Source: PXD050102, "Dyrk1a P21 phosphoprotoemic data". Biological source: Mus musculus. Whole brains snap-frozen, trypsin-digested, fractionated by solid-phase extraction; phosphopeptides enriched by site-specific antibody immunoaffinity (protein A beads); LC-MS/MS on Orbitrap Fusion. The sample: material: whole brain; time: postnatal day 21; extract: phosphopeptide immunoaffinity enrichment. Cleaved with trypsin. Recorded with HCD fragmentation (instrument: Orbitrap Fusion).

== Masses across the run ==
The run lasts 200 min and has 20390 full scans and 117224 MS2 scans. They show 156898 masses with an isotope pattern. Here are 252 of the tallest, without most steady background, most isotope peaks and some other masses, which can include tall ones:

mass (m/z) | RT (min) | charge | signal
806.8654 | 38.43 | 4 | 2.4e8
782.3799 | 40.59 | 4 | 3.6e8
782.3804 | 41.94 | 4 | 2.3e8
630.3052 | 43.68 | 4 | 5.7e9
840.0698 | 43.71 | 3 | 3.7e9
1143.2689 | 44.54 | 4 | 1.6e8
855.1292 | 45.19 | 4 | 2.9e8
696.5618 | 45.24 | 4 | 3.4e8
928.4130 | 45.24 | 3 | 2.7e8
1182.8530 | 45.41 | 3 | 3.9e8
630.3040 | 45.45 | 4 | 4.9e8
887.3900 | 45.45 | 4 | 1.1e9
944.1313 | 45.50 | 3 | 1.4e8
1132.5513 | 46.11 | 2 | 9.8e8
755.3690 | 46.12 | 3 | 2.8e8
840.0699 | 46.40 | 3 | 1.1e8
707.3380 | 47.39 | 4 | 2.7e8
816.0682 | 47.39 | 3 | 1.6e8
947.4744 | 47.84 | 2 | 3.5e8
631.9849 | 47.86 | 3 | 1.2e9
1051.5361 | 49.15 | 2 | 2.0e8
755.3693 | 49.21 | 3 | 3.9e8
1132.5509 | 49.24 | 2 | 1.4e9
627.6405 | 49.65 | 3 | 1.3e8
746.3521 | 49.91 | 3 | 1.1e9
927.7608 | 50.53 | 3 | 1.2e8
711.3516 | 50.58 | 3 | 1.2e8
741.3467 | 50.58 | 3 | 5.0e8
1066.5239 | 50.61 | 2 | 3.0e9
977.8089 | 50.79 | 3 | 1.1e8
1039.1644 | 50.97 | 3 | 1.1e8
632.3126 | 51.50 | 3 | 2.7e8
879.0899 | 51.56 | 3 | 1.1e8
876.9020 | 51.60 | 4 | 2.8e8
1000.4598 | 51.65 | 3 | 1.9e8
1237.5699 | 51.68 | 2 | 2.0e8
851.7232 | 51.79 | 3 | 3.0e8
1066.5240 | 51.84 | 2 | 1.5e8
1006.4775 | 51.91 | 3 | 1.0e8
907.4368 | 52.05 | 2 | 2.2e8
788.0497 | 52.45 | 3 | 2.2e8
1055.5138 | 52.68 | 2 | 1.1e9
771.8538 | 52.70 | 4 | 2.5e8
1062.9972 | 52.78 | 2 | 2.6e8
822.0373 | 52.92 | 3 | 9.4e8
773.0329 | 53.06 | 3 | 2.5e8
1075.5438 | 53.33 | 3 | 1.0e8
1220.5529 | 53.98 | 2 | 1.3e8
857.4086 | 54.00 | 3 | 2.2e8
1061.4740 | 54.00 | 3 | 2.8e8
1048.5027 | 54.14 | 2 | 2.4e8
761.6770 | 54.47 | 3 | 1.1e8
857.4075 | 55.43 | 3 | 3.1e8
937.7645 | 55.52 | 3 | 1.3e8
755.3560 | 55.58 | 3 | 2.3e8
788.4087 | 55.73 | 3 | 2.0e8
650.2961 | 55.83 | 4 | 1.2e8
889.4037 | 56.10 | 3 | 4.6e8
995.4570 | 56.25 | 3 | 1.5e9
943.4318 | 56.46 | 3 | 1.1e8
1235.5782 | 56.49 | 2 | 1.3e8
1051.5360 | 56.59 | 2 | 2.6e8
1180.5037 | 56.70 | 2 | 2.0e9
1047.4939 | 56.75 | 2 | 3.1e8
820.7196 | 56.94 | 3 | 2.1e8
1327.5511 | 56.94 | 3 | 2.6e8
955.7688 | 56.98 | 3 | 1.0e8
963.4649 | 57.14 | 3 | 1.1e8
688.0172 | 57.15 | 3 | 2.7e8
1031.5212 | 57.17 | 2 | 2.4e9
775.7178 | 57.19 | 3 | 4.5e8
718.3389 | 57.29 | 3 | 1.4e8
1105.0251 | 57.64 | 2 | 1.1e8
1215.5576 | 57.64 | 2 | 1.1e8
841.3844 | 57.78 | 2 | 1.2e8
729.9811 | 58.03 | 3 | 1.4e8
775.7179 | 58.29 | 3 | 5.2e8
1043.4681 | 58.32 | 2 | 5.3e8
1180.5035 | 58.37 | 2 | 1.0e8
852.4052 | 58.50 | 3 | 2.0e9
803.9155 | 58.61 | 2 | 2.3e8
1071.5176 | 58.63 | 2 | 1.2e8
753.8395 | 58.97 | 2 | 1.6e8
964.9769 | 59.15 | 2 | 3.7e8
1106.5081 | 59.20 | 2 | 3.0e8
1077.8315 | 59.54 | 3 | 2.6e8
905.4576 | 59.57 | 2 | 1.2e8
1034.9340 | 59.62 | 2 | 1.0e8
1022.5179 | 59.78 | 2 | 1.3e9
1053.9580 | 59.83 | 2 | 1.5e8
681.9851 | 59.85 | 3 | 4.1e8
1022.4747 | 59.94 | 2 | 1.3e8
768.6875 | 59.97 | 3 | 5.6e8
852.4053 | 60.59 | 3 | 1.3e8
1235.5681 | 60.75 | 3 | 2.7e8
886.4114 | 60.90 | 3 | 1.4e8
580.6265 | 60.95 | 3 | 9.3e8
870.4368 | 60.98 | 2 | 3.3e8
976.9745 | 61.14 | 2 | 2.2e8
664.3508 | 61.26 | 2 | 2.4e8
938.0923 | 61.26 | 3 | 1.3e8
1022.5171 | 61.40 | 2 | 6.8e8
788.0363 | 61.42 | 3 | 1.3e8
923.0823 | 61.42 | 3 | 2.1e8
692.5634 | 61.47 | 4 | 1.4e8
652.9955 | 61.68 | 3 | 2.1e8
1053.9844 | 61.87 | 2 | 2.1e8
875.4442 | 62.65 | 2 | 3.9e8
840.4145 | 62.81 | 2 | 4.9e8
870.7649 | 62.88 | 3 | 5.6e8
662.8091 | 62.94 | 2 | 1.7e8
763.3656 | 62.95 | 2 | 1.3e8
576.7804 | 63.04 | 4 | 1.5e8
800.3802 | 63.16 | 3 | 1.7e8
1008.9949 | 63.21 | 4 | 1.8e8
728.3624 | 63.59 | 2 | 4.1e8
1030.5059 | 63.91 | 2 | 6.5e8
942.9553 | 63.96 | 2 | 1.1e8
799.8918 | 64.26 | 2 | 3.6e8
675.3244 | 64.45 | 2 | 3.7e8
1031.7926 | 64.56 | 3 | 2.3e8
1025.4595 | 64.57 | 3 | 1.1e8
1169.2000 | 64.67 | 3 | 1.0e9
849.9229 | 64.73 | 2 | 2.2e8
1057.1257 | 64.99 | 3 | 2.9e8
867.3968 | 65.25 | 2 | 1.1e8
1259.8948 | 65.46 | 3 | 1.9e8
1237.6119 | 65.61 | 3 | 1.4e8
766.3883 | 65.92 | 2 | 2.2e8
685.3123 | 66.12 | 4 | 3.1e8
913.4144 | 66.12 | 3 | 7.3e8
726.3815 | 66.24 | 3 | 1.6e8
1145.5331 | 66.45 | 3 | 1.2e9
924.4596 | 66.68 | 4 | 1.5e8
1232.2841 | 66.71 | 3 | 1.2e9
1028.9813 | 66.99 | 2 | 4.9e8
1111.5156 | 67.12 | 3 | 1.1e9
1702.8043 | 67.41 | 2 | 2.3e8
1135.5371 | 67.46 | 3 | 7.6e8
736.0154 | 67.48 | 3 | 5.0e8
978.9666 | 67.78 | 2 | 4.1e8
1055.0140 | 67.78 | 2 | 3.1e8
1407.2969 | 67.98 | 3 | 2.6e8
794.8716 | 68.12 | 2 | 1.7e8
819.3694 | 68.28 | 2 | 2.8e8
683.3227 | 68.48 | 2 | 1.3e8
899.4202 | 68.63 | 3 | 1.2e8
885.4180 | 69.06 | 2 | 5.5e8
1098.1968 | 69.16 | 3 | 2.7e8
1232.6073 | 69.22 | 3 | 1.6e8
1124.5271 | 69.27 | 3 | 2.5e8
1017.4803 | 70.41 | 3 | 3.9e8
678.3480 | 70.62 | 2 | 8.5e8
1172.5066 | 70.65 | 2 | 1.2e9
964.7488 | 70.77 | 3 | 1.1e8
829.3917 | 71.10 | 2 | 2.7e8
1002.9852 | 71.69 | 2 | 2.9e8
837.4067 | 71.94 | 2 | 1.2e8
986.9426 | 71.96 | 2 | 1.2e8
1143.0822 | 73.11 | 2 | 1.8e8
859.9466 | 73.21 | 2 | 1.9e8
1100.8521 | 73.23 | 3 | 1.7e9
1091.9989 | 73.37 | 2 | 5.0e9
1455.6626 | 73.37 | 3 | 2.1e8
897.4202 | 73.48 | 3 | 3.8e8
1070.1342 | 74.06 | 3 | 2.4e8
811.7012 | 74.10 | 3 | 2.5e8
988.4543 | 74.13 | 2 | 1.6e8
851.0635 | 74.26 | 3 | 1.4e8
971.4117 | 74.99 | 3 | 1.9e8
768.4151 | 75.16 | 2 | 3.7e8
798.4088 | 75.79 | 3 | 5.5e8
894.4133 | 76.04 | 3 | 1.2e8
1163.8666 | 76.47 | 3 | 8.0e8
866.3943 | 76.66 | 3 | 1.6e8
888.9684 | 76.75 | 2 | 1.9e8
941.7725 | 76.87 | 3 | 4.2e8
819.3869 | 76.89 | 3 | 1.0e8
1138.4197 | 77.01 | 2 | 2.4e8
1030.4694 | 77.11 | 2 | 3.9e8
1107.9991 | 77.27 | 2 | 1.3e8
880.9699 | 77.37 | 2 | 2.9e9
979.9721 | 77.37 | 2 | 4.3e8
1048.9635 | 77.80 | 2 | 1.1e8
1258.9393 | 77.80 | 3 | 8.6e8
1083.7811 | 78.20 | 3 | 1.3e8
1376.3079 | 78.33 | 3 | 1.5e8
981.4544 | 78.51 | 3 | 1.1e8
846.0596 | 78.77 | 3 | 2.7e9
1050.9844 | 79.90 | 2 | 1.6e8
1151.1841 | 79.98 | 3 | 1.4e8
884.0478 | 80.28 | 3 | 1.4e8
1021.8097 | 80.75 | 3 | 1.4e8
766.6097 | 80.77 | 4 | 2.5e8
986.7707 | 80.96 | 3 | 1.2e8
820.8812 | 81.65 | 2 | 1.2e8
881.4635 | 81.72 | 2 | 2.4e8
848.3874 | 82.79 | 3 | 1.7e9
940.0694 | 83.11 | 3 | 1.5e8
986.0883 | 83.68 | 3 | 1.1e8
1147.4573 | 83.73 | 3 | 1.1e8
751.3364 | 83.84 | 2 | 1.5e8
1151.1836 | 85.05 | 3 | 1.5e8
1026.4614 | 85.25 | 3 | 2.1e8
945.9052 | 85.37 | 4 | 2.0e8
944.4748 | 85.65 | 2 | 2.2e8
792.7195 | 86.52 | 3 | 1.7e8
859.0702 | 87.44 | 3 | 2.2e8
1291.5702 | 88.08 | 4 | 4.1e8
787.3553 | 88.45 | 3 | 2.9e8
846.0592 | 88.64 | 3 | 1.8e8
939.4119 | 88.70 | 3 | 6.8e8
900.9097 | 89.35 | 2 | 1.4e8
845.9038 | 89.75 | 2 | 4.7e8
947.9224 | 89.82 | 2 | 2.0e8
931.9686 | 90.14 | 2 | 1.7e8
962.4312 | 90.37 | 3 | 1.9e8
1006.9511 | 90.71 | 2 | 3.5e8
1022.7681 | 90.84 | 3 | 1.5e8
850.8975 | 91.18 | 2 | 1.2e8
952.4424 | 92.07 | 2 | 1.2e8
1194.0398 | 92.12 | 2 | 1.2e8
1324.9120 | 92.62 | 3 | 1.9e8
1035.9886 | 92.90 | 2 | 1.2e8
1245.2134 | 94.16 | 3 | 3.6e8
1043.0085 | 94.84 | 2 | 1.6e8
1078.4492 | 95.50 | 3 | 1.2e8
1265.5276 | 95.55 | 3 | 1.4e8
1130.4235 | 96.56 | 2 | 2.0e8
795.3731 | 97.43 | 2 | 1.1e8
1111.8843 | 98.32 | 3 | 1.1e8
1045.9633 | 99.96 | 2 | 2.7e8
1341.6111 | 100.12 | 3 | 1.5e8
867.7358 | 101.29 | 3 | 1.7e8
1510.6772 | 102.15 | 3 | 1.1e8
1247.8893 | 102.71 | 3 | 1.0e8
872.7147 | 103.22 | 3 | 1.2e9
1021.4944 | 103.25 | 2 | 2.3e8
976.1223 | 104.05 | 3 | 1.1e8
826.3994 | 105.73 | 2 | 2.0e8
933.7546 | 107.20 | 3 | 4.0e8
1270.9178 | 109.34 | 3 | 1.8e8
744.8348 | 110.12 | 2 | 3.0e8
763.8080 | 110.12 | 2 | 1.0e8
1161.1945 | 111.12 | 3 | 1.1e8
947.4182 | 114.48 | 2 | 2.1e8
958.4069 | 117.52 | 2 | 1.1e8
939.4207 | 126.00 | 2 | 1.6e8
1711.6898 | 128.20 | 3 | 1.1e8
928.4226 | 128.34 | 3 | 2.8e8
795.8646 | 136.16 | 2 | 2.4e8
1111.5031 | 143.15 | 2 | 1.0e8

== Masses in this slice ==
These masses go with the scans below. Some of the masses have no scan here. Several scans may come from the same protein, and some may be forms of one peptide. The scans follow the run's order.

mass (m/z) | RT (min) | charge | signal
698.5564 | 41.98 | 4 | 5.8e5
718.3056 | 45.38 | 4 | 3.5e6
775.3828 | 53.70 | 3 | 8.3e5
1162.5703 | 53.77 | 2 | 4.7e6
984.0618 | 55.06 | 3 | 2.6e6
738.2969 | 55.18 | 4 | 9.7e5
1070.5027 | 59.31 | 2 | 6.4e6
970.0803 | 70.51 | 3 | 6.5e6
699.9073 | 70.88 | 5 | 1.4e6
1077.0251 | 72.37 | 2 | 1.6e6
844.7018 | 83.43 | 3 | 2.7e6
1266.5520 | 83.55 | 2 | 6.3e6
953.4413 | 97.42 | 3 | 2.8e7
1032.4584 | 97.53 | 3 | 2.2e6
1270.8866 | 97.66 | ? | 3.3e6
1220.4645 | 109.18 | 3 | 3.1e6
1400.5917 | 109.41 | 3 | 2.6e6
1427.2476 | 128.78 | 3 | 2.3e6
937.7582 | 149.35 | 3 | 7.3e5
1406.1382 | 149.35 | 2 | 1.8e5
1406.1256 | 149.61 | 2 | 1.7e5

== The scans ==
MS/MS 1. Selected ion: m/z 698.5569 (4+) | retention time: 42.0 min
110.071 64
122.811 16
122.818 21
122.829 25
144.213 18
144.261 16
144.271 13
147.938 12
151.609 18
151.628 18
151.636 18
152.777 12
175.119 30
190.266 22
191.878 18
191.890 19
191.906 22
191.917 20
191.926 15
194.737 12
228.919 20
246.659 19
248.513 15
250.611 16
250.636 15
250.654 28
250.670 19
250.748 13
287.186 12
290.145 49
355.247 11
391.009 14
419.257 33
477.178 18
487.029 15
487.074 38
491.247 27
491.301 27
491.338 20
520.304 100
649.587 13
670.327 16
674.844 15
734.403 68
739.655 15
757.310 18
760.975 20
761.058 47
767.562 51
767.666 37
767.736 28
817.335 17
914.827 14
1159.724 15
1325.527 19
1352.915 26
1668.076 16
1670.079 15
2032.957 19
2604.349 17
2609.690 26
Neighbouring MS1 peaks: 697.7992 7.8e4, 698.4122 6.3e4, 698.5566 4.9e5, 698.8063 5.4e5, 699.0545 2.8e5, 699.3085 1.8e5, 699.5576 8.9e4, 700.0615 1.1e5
Peptide candidates:
1. (+304.21)-NTVDLVNTHHLHS(+79.97)SSDDEDDR as its M+1 isotope, very low
2. (+304.21)-NTVDLVNTHHLHSS(+79.97)SDDEDDR as its M+1 isotope, very low
3. (+304.21)-NTVDLVN(+0.98)T(+79.97)HHLHSSSDDEDDR, very low
4. (+304.21)-NTVDLVNTHHLHSSS(+79.97)DDEDDR as its M+1 isotope, very low
Labelled peaks under the best match:
  175.119 y1 +R
  290.145 y2 +D
  419.257 b1 +(+304.21)-N
  520.304 b2 +T
  734.403 b4 +VD
  110.071 H immonium

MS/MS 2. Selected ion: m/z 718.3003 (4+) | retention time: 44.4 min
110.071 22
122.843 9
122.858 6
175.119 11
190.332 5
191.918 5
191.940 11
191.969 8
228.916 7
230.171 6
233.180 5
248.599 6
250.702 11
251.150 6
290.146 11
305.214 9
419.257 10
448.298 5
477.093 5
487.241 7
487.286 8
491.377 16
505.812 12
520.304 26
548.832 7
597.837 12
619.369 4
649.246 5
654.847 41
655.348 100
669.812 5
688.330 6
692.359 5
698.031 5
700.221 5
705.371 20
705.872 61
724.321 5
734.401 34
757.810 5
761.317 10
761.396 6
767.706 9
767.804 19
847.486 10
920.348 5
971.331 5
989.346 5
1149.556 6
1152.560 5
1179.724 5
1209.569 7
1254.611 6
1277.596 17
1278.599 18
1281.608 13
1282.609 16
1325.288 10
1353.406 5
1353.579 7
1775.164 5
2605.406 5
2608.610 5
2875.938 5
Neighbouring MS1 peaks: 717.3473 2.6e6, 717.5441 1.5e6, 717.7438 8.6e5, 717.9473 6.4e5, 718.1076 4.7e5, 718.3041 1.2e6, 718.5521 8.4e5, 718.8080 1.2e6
Peptide candidates:
1. (+304.21)-NTVDLVNTHHLHS(+79.97)S(+79.97)SDDEDDR, very low
2. (+304.21)-NTVDLVNTHHLHS(+79.97)SS(+79.97)DDEDDR, very low
3. (+304.21)-NTVDLVNTHHLHSS(+79.97)S(+79.97)DDEDDR, very low
4. (+304.21)-NTVDLVNT(+79.97)HHLHS(+79.97)SSDDEDDR, very low
Labelled peaks under the best match:
  175.119 y1 +R
  290.146 y2 +D
  649.246 y5 +DED
  419.257 b1 +(+304.21)-N
  520.304 b2 +T
  619.369 b3 +V
  734.401 b4 +D
  847.486 b5 +L
  110.071 H immonium
  305.214 tag ion

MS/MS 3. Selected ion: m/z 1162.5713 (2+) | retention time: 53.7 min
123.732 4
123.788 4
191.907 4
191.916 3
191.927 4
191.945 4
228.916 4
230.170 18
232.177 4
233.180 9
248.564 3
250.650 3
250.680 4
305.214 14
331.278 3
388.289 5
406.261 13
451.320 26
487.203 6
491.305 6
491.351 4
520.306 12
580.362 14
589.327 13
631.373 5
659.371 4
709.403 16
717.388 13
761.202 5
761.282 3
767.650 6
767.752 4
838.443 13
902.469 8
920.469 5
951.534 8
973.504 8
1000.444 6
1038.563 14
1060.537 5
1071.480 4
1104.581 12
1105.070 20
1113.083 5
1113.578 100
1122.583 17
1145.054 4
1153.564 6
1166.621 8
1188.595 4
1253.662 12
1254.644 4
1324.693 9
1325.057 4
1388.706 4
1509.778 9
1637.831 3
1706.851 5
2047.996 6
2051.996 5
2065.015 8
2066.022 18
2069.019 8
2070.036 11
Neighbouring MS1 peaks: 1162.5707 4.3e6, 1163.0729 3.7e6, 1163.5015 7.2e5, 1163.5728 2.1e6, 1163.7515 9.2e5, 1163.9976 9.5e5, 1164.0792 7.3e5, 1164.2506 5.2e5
Peptide candidates:
1. (+304.21)-TNS(+79.97)QGQASQSLEEEK(+304.21), very high
Labelled peaks:
  451.320 y1 +K(+304.21)
  580.362 y2 +E
  709.403 y3 +E
  838.443 y4 +E
  951.534 y5 +L
  1038.563 y6 +S
  1166.621 y7 +Q
  1253.662 y8 +S
  1324.693 y9 +A
  1509.778 y11 +GQ
  1637.831 y12 +Q
  406.261 b1 +(+304.21)-T
  520.306 b2 +N
  1000.444 b6
  1071.480 b7 +A
  1706.851 y13-H3PO4
  589.327 b3-H3PO4
  717.388 b4-H3PO4
  902.469 b6-H3PO4
  973.504 b7-H3PO4
  1060.537 b8-H3PO4
  1188.595 b9-H3PO4
  1388.706 b11-H3PO4
  1113.578 parent-H3PO4(2+)
  1153.564 parent-H2O(2+)
  305.214 tag ion

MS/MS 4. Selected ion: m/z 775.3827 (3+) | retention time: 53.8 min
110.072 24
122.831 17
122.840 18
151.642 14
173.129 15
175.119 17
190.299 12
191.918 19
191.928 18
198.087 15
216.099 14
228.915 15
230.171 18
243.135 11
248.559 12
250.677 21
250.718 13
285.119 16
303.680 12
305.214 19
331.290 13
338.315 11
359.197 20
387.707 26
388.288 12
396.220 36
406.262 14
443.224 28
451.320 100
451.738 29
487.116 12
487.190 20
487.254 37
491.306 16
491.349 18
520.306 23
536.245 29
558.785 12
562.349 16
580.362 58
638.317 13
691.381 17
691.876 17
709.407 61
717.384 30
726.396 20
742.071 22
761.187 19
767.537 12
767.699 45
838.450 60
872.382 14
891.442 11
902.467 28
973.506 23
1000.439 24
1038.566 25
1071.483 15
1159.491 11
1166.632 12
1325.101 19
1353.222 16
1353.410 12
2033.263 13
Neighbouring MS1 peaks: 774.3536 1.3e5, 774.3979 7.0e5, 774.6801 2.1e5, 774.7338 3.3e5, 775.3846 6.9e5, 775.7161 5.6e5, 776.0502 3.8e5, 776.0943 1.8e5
The same neutral mass as scan 3, in a different charge state and at about the same time. Recurring here: scan 3's b6, b7, y1, y2, y3, y4, y6 and y7.
Peptide candidates:
1. (+304.21)-TNS(+79.97)QGQASQSLEEEK(+304.21), very high
Labelled peaks:
  451.320 y1 +K(+304.21)
  580.362 y2 +E
  709.407 y3 +E
  838.450 y4 +E
  1038.566 y6 +SL
  1166.632 y7 +Q
  406.262 b1 +(+304.21)-T
  520.306 b2 +N
  872.382 b5 +S(+79.97)QG
  1000.439 b6 +Q
  1071.483 b7 +A
  562.349 y2-H2O
  717.384 b4-H3PO4
  902.467 b6-H3PO4
  973.506 b7-H3PO4
  305.214 tag ion

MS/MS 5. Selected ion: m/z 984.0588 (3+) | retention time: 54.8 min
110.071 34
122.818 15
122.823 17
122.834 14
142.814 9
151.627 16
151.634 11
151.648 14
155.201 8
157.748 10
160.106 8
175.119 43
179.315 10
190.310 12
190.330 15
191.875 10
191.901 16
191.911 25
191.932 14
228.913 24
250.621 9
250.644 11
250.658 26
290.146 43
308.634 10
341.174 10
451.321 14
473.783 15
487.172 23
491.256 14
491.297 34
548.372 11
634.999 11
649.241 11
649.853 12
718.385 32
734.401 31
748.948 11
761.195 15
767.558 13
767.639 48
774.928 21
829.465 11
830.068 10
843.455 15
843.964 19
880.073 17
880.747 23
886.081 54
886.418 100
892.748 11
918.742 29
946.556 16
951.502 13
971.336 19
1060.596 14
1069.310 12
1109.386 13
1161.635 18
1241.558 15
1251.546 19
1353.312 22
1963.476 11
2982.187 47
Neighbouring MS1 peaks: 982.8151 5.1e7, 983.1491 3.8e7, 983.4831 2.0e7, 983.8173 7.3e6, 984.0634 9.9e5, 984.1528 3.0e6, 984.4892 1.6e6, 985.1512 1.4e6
Peptide candidates:
1. (+304.21)-NTVDLVNTHHLHS(+79.97)S(+79.97)S(+79.97)DDEDDR, high
Labelled peaks:
  175.119 y1 +R
  290.146 y2 +D
  649.241 y5 +DED
  734.401 b4
  946.556 b6 +LV
  1060.596 b7 +N
  1161.635 b8 +T
  649.853 b9(2+) +H
  718.385 b10(2+) +H
  774.928 b11(2+) +L
  843.455 b12(2+) +H
  829.465 b5-H2O
  110.071 H immonium
  843.964 b12(2+) 13C

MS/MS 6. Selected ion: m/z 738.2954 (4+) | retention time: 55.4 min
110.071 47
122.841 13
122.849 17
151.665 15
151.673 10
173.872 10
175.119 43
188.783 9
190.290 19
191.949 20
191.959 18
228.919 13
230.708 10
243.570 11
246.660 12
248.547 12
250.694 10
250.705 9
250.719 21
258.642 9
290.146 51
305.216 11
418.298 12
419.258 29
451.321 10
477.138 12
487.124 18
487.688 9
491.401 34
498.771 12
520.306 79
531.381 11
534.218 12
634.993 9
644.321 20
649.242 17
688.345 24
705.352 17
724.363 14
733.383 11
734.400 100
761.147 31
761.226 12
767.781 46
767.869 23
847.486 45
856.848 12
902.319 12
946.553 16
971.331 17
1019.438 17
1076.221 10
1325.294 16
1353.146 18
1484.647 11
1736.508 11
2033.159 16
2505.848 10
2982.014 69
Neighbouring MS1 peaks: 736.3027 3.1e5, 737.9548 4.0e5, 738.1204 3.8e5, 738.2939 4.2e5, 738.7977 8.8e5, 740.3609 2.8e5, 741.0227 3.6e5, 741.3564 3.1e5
The same neutral mass as scan 5, at another charge. The peaks in common include that scan's b4, b6, y1, y2 and y5.
Peptide candidates:
1. (+304.21)-NTVDLVNTHHLHS(+79.97)S(+79.97)S(+79.97)DDEDDR, low
2. (+304.21)-NTVDLVNT(+79.97)HHLHS(+79.97)S(+79.97)SDDEDDR, very low
3. (+304.21)-NTVDLVNT(+79.97)HHLHS(+79.97)SS(+79.97)DDEDDR, very low
4. (+304.21)-NTVDLVNT(+79.97)HHLHSS(+79.97)S(+79.97)DDEDDR, very low
Labelled peaks under the best match:
  175.119 y1 +R
  290.146 y2 +D
  534.218 y4 +ED
  649.242 y5 +D
  419.258 b1 +(+304.21)-N
  520.306 b2 +T
  734.400 b4 +VD
  847.486 b5 +L
  946.553 b6 +V
  110.071 H immonium
  305.216 tag ion

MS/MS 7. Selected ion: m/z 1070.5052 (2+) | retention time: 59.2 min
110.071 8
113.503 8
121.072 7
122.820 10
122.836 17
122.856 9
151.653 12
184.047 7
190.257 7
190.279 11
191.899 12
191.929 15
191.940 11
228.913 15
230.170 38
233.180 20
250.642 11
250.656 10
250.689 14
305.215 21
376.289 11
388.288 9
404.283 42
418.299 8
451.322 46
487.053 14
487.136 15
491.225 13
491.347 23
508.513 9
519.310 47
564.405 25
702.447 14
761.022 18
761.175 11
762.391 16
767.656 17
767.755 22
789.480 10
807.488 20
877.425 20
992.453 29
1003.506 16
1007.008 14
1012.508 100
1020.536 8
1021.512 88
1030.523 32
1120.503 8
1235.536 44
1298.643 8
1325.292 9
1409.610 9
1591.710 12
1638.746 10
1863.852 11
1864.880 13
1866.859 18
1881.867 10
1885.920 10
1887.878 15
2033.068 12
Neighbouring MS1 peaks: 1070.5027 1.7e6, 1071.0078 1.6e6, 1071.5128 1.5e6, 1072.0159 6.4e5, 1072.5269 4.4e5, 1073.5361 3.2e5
Peptide candidates:
1. (+304.21)-VDQDDDQDSSS(+79.97)LK(+304.21), moderate
2. (+304.21)-VDQDDDQDSS(+79.97)SLK(+304.21), very low
3. (+304.21)-VDQDDDQDS(+79.97)SSLK(+304.21), very low
Labelled peaks under the best match:
  451.322 y1 +K(+304.21)
  564.405 y2 +L
  404.283 b1 +(+304.21)-V
  519.310 b2 +D
  762.391 b4 +QD
  877.425 b5 +D
  992.453 b6 +D
  1120.503 b7 +Q
  1235.536 b8 +D
  1409.610 b10 +SS
  807.488 y5-H3PO4
  1638.746 y12-H3PO4
  1591.710 b12-H3PO4
  376.289 a1
  1021.512 parent-H3PO4(2+)
  305.215 tag ion

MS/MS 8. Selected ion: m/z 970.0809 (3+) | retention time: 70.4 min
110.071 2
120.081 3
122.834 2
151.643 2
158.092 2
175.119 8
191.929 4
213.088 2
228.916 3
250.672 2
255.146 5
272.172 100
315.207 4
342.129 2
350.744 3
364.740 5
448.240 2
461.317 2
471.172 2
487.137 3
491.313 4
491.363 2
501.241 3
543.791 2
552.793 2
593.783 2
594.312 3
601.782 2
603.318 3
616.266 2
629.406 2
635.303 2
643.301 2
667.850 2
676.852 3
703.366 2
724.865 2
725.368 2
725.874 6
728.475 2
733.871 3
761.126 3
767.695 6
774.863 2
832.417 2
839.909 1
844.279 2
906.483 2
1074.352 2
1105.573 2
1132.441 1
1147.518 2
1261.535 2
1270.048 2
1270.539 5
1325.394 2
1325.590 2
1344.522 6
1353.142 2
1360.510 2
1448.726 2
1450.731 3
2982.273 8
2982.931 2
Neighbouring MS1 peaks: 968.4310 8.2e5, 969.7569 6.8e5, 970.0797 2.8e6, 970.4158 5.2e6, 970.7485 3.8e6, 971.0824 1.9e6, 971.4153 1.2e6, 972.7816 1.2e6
Peptide candidates:
1. (+304.21)-RQY(+79.97)T(+79.97)EAM(+15.99)HSQQQQQEGEPPR, moderate
2. (+304.21)-RQY(+79.97)TEAM(+15.99)HS(+79.97)QQQQQEGEPPR, very low
Labelled peaks under the best match:
  175.119 y1 +R
  272.172 y2 +P
  774.863 y13(2+)
  461.317 b1 +(+304.21)-R
  832.417 b3 +QY(+79.97)
  1360.510 b7
  1270.539 b17(2+)
  158.092 y1-NH3
  255.146 y2-NH3
  1270.048 b18-H3PO4(2+)
  110.071 H immonium

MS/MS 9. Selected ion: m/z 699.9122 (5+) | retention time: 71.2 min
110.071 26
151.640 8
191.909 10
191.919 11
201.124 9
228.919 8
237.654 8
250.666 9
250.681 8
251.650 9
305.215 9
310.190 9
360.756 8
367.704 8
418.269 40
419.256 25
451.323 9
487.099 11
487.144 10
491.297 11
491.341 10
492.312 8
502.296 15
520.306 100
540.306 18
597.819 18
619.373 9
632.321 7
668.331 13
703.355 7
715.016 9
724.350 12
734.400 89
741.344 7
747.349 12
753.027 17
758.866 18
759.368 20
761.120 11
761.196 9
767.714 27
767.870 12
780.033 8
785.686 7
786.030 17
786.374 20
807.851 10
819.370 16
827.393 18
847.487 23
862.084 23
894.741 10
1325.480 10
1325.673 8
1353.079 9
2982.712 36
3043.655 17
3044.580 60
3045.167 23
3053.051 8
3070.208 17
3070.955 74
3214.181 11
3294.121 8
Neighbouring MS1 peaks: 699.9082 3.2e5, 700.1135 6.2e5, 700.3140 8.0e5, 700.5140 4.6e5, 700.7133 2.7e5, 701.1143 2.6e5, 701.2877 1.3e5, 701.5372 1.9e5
Peptide candidates:
1. (+304.21)-NTVDLVNT(+79.97)HHLHS(+79.97)S(+79.97)SDDEDDRLK(+304.21), very low
2. (+304.21)-NTVDLVNTHHLHS(+79.97)S(+79.97)S(+79.97)DDEDDRLK(+304.21), very low
3. (+304.21)-NTVDLVNT(+79.97)HHLHS(+79.97)SS(+79.97)DDEDDRLK(+304.21), very low
4. (+304.21)-NTVDLVNT(+79.97)HHLHSS(+79.97)S(+79.97)DDEDDRLK(+304.21), very low
Labelled peaks under the best match:
  451.323 y1 +K(+304.21)
  360.756 y3(2+) +RL
  418.269 y4(2+) +D
  540.306 y6(2+) +ED
  597.819 y7(2+) +D
  419.256 b1 +(+304.21)-N
  520.306 b2 +T
  619.373 b3 +V
  734.400 b4 +D
  847.487 b5 +L
  502.296 b2-H2O
  492.312 a2
  110.071 H immonium
  305.215 tag ion

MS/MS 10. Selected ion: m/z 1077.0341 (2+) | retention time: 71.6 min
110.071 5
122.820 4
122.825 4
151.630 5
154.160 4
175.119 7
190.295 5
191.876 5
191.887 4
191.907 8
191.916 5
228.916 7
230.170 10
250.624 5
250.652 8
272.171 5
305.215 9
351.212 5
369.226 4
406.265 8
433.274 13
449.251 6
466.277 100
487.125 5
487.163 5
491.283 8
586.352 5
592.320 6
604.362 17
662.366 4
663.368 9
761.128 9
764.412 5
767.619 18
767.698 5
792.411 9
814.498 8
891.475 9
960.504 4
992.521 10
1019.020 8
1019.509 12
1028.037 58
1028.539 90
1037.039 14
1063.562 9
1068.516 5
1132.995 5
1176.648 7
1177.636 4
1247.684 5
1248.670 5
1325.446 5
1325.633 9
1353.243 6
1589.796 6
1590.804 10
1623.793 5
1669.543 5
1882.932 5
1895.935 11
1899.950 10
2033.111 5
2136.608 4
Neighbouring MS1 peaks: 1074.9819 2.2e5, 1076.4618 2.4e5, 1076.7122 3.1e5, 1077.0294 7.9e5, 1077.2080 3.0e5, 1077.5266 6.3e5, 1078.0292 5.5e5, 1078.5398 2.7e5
Peptide candidates:
1. (+304.21)-QTEEVTALASEGS(+79.97)PPPR, very high
Labelled peaks:
  175.119 y1 +R
  272.171 y2 +P
  369.226 y3 +P
  466.277 y4 +P
  433.274 b1 +(+304.21)-Q
  663.368 b3 +TE
  792.411 b4 +E
  891.475 b5 +V
  992.521 b6 +T
  1063.562 b7 +A
  1176.648 b8 +L
  1247.684 b9 +A
  351.212 y3-H2O
  449.251 y4-NH3
  592.320 y6-H3PO4
  1589.796 b13-H3PO4
  764.412 a4
  1028.037 parent-H3PO4(2+)
  1068.516 parent-NH3(2+)
  305.215 tag ion
  1028.539 parent-H3PO4(2+) 13C
  1590.804 b13-H3PO4 13C

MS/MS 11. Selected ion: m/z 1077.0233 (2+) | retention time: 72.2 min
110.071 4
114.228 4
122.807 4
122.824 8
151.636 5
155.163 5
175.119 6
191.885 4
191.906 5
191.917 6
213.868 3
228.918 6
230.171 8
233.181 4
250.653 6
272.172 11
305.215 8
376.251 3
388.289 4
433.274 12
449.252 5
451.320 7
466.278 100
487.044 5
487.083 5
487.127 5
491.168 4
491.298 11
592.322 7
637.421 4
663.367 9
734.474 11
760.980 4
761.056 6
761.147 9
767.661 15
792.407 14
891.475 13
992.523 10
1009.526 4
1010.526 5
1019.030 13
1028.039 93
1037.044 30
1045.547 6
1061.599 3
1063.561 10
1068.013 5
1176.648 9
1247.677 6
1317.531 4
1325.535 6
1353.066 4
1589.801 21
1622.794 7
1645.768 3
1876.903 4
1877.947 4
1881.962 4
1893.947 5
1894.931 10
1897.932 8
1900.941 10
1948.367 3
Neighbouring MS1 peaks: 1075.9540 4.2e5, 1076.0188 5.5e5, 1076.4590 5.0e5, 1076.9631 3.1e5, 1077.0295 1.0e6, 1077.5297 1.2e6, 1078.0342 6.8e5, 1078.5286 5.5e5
Same precursor as scan 10. Recurring here: that scan's b5, b6, b7, b8, b9, y1, y2 and y4.
Peptide candidates:
1. (+304.21)-QTEEVTALASEGS(+79.97)PPPR, very high
Labelled peaks:
  175.119 y1 +R
  272.172 y2 +P
  466.278 y4 +PP
  433.274 b1 +(+304.21)-Q
  663.367 b3 +TE
  792.407 b4 +E
  891.475 b5 +V
  992.523 b6 +T
  1063.561 b7 +A
  1176.648 b8 +L
  1247.677 b9 +A
  449.252 y4-NH3
  592.322 y6-H3PO4
  1622.794 y16-H3PO4
  1045.547 b7-H2O
  1589.801 b13-H3PO4
  1028.039 parent-H3PO4(2+)
  1068.013 parent-H2O(2+)
  305.215 tag ion

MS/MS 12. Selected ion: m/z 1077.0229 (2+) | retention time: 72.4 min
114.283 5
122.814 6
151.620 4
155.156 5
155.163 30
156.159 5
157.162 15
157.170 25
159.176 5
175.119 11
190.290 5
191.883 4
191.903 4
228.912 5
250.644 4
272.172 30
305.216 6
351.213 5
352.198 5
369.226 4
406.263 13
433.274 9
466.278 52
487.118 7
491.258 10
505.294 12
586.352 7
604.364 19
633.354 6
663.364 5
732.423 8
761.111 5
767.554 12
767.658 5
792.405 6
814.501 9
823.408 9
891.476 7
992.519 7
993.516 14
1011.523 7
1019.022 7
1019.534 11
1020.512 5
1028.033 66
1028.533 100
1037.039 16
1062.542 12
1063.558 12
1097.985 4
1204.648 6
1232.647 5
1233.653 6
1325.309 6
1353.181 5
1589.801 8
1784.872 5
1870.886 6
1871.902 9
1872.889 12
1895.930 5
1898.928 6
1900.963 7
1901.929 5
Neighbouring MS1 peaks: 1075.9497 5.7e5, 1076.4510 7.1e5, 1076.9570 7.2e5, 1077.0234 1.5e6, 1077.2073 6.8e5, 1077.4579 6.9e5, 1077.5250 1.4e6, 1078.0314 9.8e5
Same precursor as scan 11 and at about the same time. Recurring here: that scan's b3, b4, b5, b6, b7, y1, y2 and y4.
Peptide candidates:
1. (+304.21)-QTEEVTALASEGS(+79.97)PPPR, high
2. (+304.21)-QTEEVTALAS(+79.97)EGSPPPR, very low
Labelled peaks under the best match:
  175.119 y1 +R
  272.172 y2 +P
  369.226 y3 +P
  466.278 y4 +P
  433.274 b1 +(+304.21)-Q
  663.364 b3 +TE
  792.405 b4 +E
  891.476 b5 +V
  992.519 b6 +T
  1063.558 b7 +A
  351.213 y3-H2O
  352.198 y3-NH3
  1589.801 b13-H3PO4
  1028.033 parent-H3PO4(2+)
  305.216 tag ion
  1028.533 parent-H3PO4(2+) 13C

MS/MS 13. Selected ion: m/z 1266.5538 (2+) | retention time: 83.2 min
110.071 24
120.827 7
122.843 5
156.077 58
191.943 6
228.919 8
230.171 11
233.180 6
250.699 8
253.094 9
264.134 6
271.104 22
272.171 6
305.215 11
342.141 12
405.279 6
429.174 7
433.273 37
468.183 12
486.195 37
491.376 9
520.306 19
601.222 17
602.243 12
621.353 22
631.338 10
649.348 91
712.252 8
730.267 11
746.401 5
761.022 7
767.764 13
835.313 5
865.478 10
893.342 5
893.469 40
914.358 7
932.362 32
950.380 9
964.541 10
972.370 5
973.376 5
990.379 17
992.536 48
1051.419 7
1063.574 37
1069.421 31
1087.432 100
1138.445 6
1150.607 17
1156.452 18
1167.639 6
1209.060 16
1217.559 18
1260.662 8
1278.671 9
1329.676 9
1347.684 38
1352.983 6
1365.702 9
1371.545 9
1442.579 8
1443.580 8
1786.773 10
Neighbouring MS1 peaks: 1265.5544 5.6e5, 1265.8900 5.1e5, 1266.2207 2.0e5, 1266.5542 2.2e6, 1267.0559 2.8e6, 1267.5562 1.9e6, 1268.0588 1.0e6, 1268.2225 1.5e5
Peptide candidates:
1. (+304.21)-QSEPFVASQS(+79.97)PPYEDGSADH, very high
Labelled peaks:
  156.077 y1 +H
  271.104 y2 +D
  342.141 y3 +A
  429.174 y4 +S
  486.195 y5 +G
  601.222 y6 +D
  730.267 y7 +E
  990.379 y9 +PY
  1087.432 y10 +P
  433.273 b1 +(+304.21)-Q
  520.306 b2 +S
  649.348 b3 +E
  746.401 b4 +P
  893.469 b5 +F
  992.536 b6 +V
  1063.574 b7 +A
  1150.607 b8 +S
  1278.671 b9 +Q
  253.094 y2-H2O
  468.183 y5-H2O
  712.252 y7-H2O
  972.370 y9-H2O
  1069.421 y10-H2O
  1156.452 y11-H3PO4
  1371.545 y13-H3PO4
  1442.579 y14-H3PO4
  631.338 b3-H2O
  1260.662 b9-H2O
  1347.684 b10-H3PO4
  405.279 a1
  621.353 a3
  865.478 a5
  964.541 a6
  1217.559 parent-H3PO4(2+)
  602.243 internal PPYED
  110.071 H immonium
  305.215 tag ion
  973.376 y9-H2O 13C
  1443.580 y14-H3PO4 13C

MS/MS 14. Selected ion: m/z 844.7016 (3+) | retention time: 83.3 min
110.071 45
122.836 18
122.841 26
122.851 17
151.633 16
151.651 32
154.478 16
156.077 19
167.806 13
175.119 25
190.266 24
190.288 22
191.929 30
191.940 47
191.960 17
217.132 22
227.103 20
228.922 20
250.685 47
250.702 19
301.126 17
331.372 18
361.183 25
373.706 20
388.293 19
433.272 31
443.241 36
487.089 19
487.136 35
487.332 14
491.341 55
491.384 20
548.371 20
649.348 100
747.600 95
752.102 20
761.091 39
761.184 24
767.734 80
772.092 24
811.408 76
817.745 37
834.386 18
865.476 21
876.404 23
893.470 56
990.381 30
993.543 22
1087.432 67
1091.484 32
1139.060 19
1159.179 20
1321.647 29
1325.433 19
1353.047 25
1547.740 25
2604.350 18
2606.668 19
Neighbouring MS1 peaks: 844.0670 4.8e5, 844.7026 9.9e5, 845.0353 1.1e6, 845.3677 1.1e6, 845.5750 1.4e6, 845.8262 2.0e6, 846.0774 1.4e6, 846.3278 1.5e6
The same neutral mass as scan 13, at another charge and at about the same time. Recurring here: scan 13's b1, b3, b5, y1, y9 and y10.
Peptide candidates:
1. (+304.21)-QSEPFVASQS(+79.97)PPYEDGSADH, low
2. (+304.21)-QSEPFVAS(+79.97)QSPPYEDGSADH, very low
Labelled peaks under the best match:
  156.077 y1 +H
  990.381 y9
  1087.432 y10 +P
  433.272 b1 +(+304.21)-Q
  649.348 b3 +SE
  893.470 b5 +PF
  865.476 a5
  110.071 H immonium

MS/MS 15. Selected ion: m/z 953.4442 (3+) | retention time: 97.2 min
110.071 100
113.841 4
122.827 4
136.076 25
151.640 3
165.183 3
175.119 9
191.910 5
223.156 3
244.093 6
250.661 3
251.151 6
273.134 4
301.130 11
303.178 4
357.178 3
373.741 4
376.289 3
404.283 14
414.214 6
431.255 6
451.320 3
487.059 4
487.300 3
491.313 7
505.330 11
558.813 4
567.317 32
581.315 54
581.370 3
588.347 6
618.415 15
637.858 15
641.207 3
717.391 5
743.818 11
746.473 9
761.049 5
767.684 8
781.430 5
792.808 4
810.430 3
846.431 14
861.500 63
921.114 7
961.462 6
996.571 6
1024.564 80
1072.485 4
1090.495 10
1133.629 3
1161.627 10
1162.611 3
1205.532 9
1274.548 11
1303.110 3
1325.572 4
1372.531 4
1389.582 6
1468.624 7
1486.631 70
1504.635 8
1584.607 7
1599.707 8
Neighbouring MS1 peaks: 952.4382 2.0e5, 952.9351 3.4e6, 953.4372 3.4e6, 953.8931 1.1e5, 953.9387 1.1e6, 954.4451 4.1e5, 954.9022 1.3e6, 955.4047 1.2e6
Peptide candidates:
1. (+304.21)-VTLQDYHLPDS(+79.97)DEDEETAIQR, very high
Labelled peaks:
  175.119 y1 +R
  303.178 y2 +Q
  487.300 y4 +AI
  588.347 y5 +T
  717.391 y6 +E
  846.431 y7 +E
  961.462 y8 +D
  1090.495 y9 +E
  1205.532 y10 +D
  1372.531 y11 +S(+79.97)
  1584.607 y13 +PD
  792.808 y13(2+)
  404.283 b1 +(+304.21)-V
  505.330 b2 +T
  618.415 b3 +L
  746.473 b4 +Q
  861.500 b5 +D
  1024.564 b6 +Y
  1161.627 b7 +H
  581.315 b7(2+)
  637.858 b8(2+) +L
  1072.485 y9-H2O
  1274.548 y11-H3PO4
  1389.582 y12-H3PO4
  1486.631 y13-H3PO4
  743.818 y13-H3PO4(2+)
  1599.707 y14-H3PO4
  376.289 a1
  996.571 a6
  1133.629 a7
  223.156 internal HL-CO
  244.093 internal QD
  251.151 internal HL
  273.134 internal YH-CO
  301.130 internal YH
  357.178 internal LQD
  414.214 internal YHL
  110.071 H immonium
  136.076 Y immonium

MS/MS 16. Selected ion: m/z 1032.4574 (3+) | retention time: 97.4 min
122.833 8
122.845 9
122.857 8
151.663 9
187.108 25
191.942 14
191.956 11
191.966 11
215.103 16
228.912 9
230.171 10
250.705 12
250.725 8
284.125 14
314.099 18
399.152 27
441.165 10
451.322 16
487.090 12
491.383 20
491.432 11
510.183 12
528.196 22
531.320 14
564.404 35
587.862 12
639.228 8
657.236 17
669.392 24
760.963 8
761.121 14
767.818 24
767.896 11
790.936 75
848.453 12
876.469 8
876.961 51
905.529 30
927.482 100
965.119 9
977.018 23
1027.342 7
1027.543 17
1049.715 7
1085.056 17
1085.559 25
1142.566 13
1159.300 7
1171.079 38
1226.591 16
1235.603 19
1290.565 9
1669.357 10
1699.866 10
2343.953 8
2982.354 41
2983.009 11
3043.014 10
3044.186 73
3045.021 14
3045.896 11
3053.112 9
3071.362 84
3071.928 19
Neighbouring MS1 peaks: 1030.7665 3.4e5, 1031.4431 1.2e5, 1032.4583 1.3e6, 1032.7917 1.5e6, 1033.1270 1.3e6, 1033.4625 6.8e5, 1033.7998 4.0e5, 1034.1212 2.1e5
Peptide candidates: none found

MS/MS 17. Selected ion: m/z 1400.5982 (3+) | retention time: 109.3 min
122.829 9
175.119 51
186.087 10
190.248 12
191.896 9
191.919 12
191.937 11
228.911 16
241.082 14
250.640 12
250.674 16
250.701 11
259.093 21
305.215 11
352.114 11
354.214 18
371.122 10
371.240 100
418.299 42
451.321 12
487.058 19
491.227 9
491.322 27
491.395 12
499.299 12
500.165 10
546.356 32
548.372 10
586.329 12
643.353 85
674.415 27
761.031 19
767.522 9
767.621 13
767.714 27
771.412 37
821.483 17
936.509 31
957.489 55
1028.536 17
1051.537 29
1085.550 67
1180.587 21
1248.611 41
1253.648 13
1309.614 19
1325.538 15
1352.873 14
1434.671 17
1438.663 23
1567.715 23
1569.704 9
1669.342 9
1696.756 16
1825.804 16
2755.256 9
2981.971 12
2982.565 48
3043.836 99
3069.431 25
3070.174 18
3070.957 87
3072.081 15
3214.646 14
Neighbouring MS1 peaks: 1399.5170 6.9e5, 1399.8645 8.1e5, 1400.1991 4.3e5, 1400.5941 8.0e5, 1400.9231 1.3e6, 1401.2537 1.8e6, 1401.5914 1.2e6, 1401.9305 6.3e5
Peptide candidates:
1. (+304.21)-IQQFDDEEEEEEEGQGSAES(+79.97)DGEYGAWQGSQPVR, low
2. (+304.21)-IQQFDDEEEEEEEGQGS(+79.97)AESDGEYGAWQGSQPVR, low
Labelled peaks under the best match:
  175.119 y1 +R
  371.240 y3 +PV
  499.299 y4 +Q
  586.329 y5 +S
  643.353 y6 +G
  771.412 y7 +Q
  957.489 y8 +W
  1028.536 y9 +A
  1085.550 y10 +G
  1248.611 y11 +Y
  1434.671 y13 +GE
  418.299 b1 +(+304.21)-I
  546.356 b2 +Q
  674.415 b3 +Q
  821.483 b4 +F
  936.509 b5 +D
  1051.537 b6 +D
  1180.587 b7 +E
  1309.614 b8 +E
  1438.663 b9 +E
  1567.715 b10 +E
  1696.756 b11 +E
  1825.804 b12 +E
  354.214 y3-NH3
  186.087 internal GQ
  241.082 internal EE-H2O
  259.093 internal EE
  305.215 tag ion

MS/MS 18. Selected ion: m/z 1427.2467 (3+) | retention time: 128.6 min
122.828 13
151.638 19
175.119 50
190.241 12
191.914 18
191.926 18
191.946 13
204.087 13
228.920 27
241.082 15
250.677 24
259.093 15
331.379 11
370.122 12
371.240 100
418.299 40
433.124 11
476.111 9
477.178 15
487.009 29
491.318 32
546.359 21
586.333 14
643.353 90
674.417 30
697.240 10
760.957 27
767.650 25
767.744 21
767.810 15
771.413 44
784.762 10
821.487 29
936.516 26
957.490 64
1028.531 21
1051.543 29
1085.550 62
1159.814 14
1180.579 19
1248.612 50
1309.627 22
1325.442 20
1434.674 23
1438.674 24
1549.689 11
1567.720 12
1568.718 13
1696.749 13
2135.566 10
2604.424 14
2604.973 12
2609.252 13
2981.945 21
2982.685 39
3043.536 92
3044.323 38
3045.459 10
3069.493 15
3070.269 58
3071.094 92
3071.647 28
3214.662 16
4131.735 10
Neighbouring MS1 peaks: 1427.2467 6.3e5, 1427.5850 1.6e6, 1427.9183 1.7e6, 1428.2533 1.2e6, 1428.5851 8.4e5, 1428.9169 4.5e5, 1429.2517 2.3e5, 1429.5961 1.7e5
Peptide candidates:
1. (+304.21)-IQQFDDEEEEEEEGQGS(+79.97)AES(+79.97)DGEYGAWQGSQPVR, very high
Labelled peaks:
  175.119 y1 +R
  371.240 y3 +PV
  586.333 y5 +SQ
  643.353 y6 +G
  771.413 y7 +Q
  957.490 y8 +W
  1028.531 y9 +A
  1085.550 y10 +G
  1248.612 y11 +Y
  1434.674 y13 +GE
  1549.689 y14 +D
  418.299 b1 +(+304.21)-I
  546.359 b2 +Q
  674.417 b3 +Q
  821.487 b4 +F
  936.516 b5 +D
  1051.543 b6 +D
  1180.579 b7 +E
  1309.627 b8 +E
  1438.674 b9 +E
  1567.720 b10 +E
  1696.749 b11 +E
  241.082 internal EE-H2O
  259.093 internal EE
  1568.718 b10 13C

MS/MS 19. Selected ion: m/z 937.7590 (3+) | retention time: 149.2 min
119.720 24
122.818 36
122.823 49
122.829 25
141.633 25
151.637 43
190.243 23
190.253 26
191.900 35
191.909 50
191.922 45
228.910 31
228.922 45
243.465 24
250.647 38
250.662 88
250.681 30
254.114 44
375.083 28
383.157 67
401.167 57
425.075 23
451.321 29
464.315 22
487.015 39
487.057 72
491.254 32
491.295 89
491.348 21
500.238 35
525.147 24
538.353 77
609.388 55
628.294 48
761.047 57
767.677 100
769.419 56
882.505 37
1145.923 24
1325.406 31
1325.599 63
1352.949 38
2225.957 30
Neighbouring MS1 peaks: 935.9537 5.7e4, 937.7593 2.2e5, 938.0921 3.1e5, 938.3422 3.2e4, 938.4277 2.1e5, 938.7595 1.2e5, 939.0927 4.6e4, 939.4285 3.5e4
Peptide candidates:
1. (+42.01)-AASEVAGLGAGTPS(+79.97)PSES(+79.97)SALC(+57.02)ASK(+304.21), very low
2. (+42.01)-AASEVAGLGAGTPS(+79.97)PSESS(+79.97)ALC(+57.02)ASK(+304.21), very low
3. (+42.01)-AASEVAGLGAGT(+79.97)PS(+79.97)PSESSALC(+57.02)ASK(+304.21), very low
4. (+42.01)-AASEVAGLGAGTPS(+79.97)PS(+79.97)ESSALC(+57.02)ASK(+304.21), very low
Labelled peaks under the best match:
  451.321 y1 +K(+304.21)
  538.353 y2 +S
  609.388 y3 +A
  769.419 y4 +C(+57.02)
  882.505 y5 +L
  401.167 b4
  500.238 b5 +V
  628.294 b7 +AG
  254.114 b3-H2O
  383.157 b4-H2O

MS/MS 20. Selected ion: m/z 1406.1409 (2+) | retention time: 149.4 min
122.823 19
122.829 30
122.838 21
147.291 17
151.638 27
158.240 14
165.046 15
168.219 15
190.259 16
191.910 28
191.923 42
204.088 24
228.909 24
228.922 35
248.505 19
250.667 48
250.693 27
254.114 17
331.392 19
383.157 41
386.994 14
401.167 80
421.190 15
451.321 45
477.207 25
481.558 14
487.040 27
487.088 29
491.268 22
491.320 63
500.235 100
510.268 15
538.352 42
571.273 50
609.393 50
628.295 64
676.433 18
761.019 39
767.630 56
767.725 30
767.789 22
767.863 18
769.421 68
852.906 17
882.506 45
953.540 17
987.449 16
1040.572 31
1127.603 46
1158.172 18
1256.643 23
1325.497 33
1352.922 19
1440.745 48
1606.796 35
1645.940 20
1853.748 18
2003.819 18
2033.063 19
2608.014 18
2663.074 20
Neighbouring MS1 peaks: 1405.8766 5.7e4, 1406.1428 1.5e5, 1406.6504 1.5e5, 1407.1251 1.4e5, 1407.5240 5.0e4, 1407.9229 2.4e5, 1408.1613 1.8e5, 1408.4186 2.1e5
Peptide candidates:
1. (+42.01)-AASEVAGLGAGT(+79.97)PS(+79.97)PSESSALC(+57.02)ASK(+304.21), very high
Labelled peaks:
  451.321 y1 +K(+304.21)
  538.352 y2 +S
  609.393 y3 +A
  769.421 y4 +C(+57.02)
  882.506 y5 +L
  953.540 y6 +A
  1040.572 y7 +S
  1127.603 y8 +S
  1256.643 y9 +E
  1440.745 y11 +PS
  852.906 y13(2+) +PS(+79.97)
  401.167 b4
  500.235 b5 +V
  571.273 b6 +A
  628.295 b7 +G
  1606.796 y13-H3PO4
  254.114 b3-H2O
  383.157 b4-H2O

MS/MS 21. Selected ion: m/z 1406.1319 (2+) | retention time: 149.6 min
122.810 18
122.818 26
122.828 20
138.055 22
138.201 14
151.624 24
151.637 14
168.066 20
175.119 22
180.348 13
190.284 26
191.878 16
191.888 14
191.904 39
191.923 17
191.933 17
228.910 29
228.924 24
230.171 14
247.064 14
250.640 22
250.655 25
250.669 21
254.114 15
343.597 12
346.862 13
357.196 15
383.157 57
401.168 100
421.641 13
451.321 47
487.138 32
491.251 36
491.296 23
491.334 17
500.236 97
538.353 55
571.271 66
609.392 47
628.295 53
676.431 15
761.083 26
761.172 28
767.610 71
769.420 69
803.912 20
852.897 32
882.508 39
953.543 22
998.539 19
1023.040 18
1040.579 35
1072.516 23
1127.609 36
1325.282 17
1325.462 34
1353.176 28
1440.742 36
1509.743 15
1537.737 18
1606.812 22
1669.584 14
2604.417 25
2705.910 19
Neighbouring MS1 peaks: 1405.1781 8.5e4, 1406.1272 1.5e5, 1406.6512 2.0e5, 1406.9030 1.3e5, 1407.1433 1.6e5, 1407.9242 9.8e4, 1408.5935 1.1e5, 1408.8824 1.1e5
Same precursor as scan 20 and at about the same time. The peaks in common include scan 20's y3, y4, y5, y6, y7, y8, y11 and y13(2+).
Peptide candidates:
1. (+42.01)-AASEVAGLGAGT(+79.97)PS(+79.97)PSESSALC(+57.02)ASK(+304.21), very high
Labelled peaks:
  451.321 y1 +K(+304.21)
  538.353 y2 +S
  609.392 y3 +A
  769.420 y4 +C(+57.02)
  882.508 y5 +L
  953.543 y6 +A
  1040.579 y7 +S
  1127.609 y8 +S
  1440.742 y11 +PSE
  852.897 y13(2+) +PS(+79.97)
  401.168 b4
  500.236 b5 +V
  571.271 b6 +A
  628.295 b7 +G
  1606.812 y13-H3PO4
  803.912 y13-H3PO4(2+)
  254.114 b3-H2O
  383.157 b4-H2O

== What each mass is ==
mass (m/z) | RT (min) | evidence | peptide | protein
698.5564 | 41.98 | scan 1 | (+304.21)-NTVDLVNTHHLHS(+79.97)SSDDEDDR as its M+1 isotope (only a guess) | Ppp6r1, if the peptide is right
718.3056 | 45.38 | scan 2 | (+304.21)-NTVDLVNTHHLHS(+79.97)S(+79.97)SDDEDDR (site uncertain) | Ppp6r1
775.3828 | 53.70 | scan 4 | (+304.21)-TNS(+79.97)QGQASQSLEEEK(+304.21) | Zfyve19
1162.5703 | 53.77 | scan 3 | (+304.21)-TNS(+79.97)QGQASQSLEEEK(+304.21) | Zfyve19
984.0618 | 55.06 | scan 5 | (+304.21)-NTVDLVNTHHLHS(+79.97)S(+79.97)S(+79.97)DDEDDR | Ppp6r1
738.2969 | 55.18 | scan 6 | (+304.21)-NTVDLVNTHHLHS(+79.97)S(+79.97)S(+79.97)DDEDDR (site uncertain) | Ppp6r1
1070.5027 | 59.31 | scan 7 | (+304.21)-VDQDDDQDSSS(+79.97)LK(+304.21) (site uncertain) | Rnf214
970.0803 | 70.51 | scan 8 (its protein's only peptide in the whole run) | (+304.21)-RQY(+79.97)T(+79.97)EAM(+15.99)HSQQQQQEGEPPR (site uncertain) | Ankrd24 (rests on one peptide)
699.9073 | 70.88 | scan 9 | (+304.21)-NTVDLVNT(+79.97)HHLHS(+79.97)S(+79.97)SDDEDDRLK(+304.21) (site uncertain) | Ppp6r1
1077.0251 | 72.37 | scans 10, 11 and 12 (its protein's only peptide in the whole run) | (+304.21)-QTEEVTALASEGS(+79.97)PPPR | Nrde2 (rests on one peptide)
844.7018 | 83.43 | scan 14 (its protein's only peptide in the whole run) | (+304.21)-QSEPFVASQS(+79.97)PPYEDGSADH (site uncertain) | Kcnk1 (rests on one peptide)
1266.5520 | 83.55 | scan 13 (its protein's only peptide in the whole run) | (+304.21)-QSEPFVASQS(+79.97)PPYEDGSADH | Kcnk1 (rests on one peptide)
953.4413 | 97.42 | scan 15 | (+304.21)-VTLQDYHLPDS(+79.97)DEDEETAIQR | Zfyve19
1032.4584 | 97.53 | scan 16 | unknown | -
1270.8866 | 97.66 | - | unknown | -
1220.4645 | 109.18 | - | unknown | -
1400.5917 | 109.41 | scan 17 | (+304.21)-IQQFDDEEEEEEEGQGSAES(+79.97)DGEYGAWQGSQPVR (site uncertain) | Ppp6r1
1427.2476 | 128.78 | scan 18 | (+304.21)-IQQFDDEEEEEEEGQGS(+79.97)AES(+79.97)DGEYGAWQGSQPVR | Ppp6r1
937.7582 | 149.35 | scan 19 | (+42.01)-AASEVAGLGAGTPS(+79.97)PSES(+79.97)SALC(+57.02)ASK(+304.21) (only a guess) | Rnf214, if the peptide is right
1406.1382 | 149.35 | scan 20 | (+42.01)-AASEVAGLGAGT(+79.97)PS(+79.97)PSESSALC(+57.02)ASK(+304.21) | Rnf214
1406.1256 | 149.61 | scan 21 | (+42.01)-AASEVAGLGAGT(+79.97)PS(+79.97)PSESSALC(+57.02)ASK(+304.21) | Rnf214

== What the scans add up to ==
- Scans 2, 5, 6, 9, 17 and 18: 3 peptides of Serine/threonine-protein phosphatase 6 regulatory subunit 1 (Ppp6r1, Q7TSI3). These scans cover residues 517-539 and 617-650 of its 856 residues. Scan 1 may belong here too.
- Scans 3, 4 and 15: 2 peptides of Abscission/NoCut checkpoint regulator (Zfyve19, Q9DAZ9). These scans cover residues 217-231 and 270-290 of its 389 residues.
- Scans 7, 20 and 21: 2 peptides of RING finger protein 214 (Rnf214, Q8BFU3). These scans cover residues 2-26 and 186-198 of its 668 residues. Scan 19 may belong here too.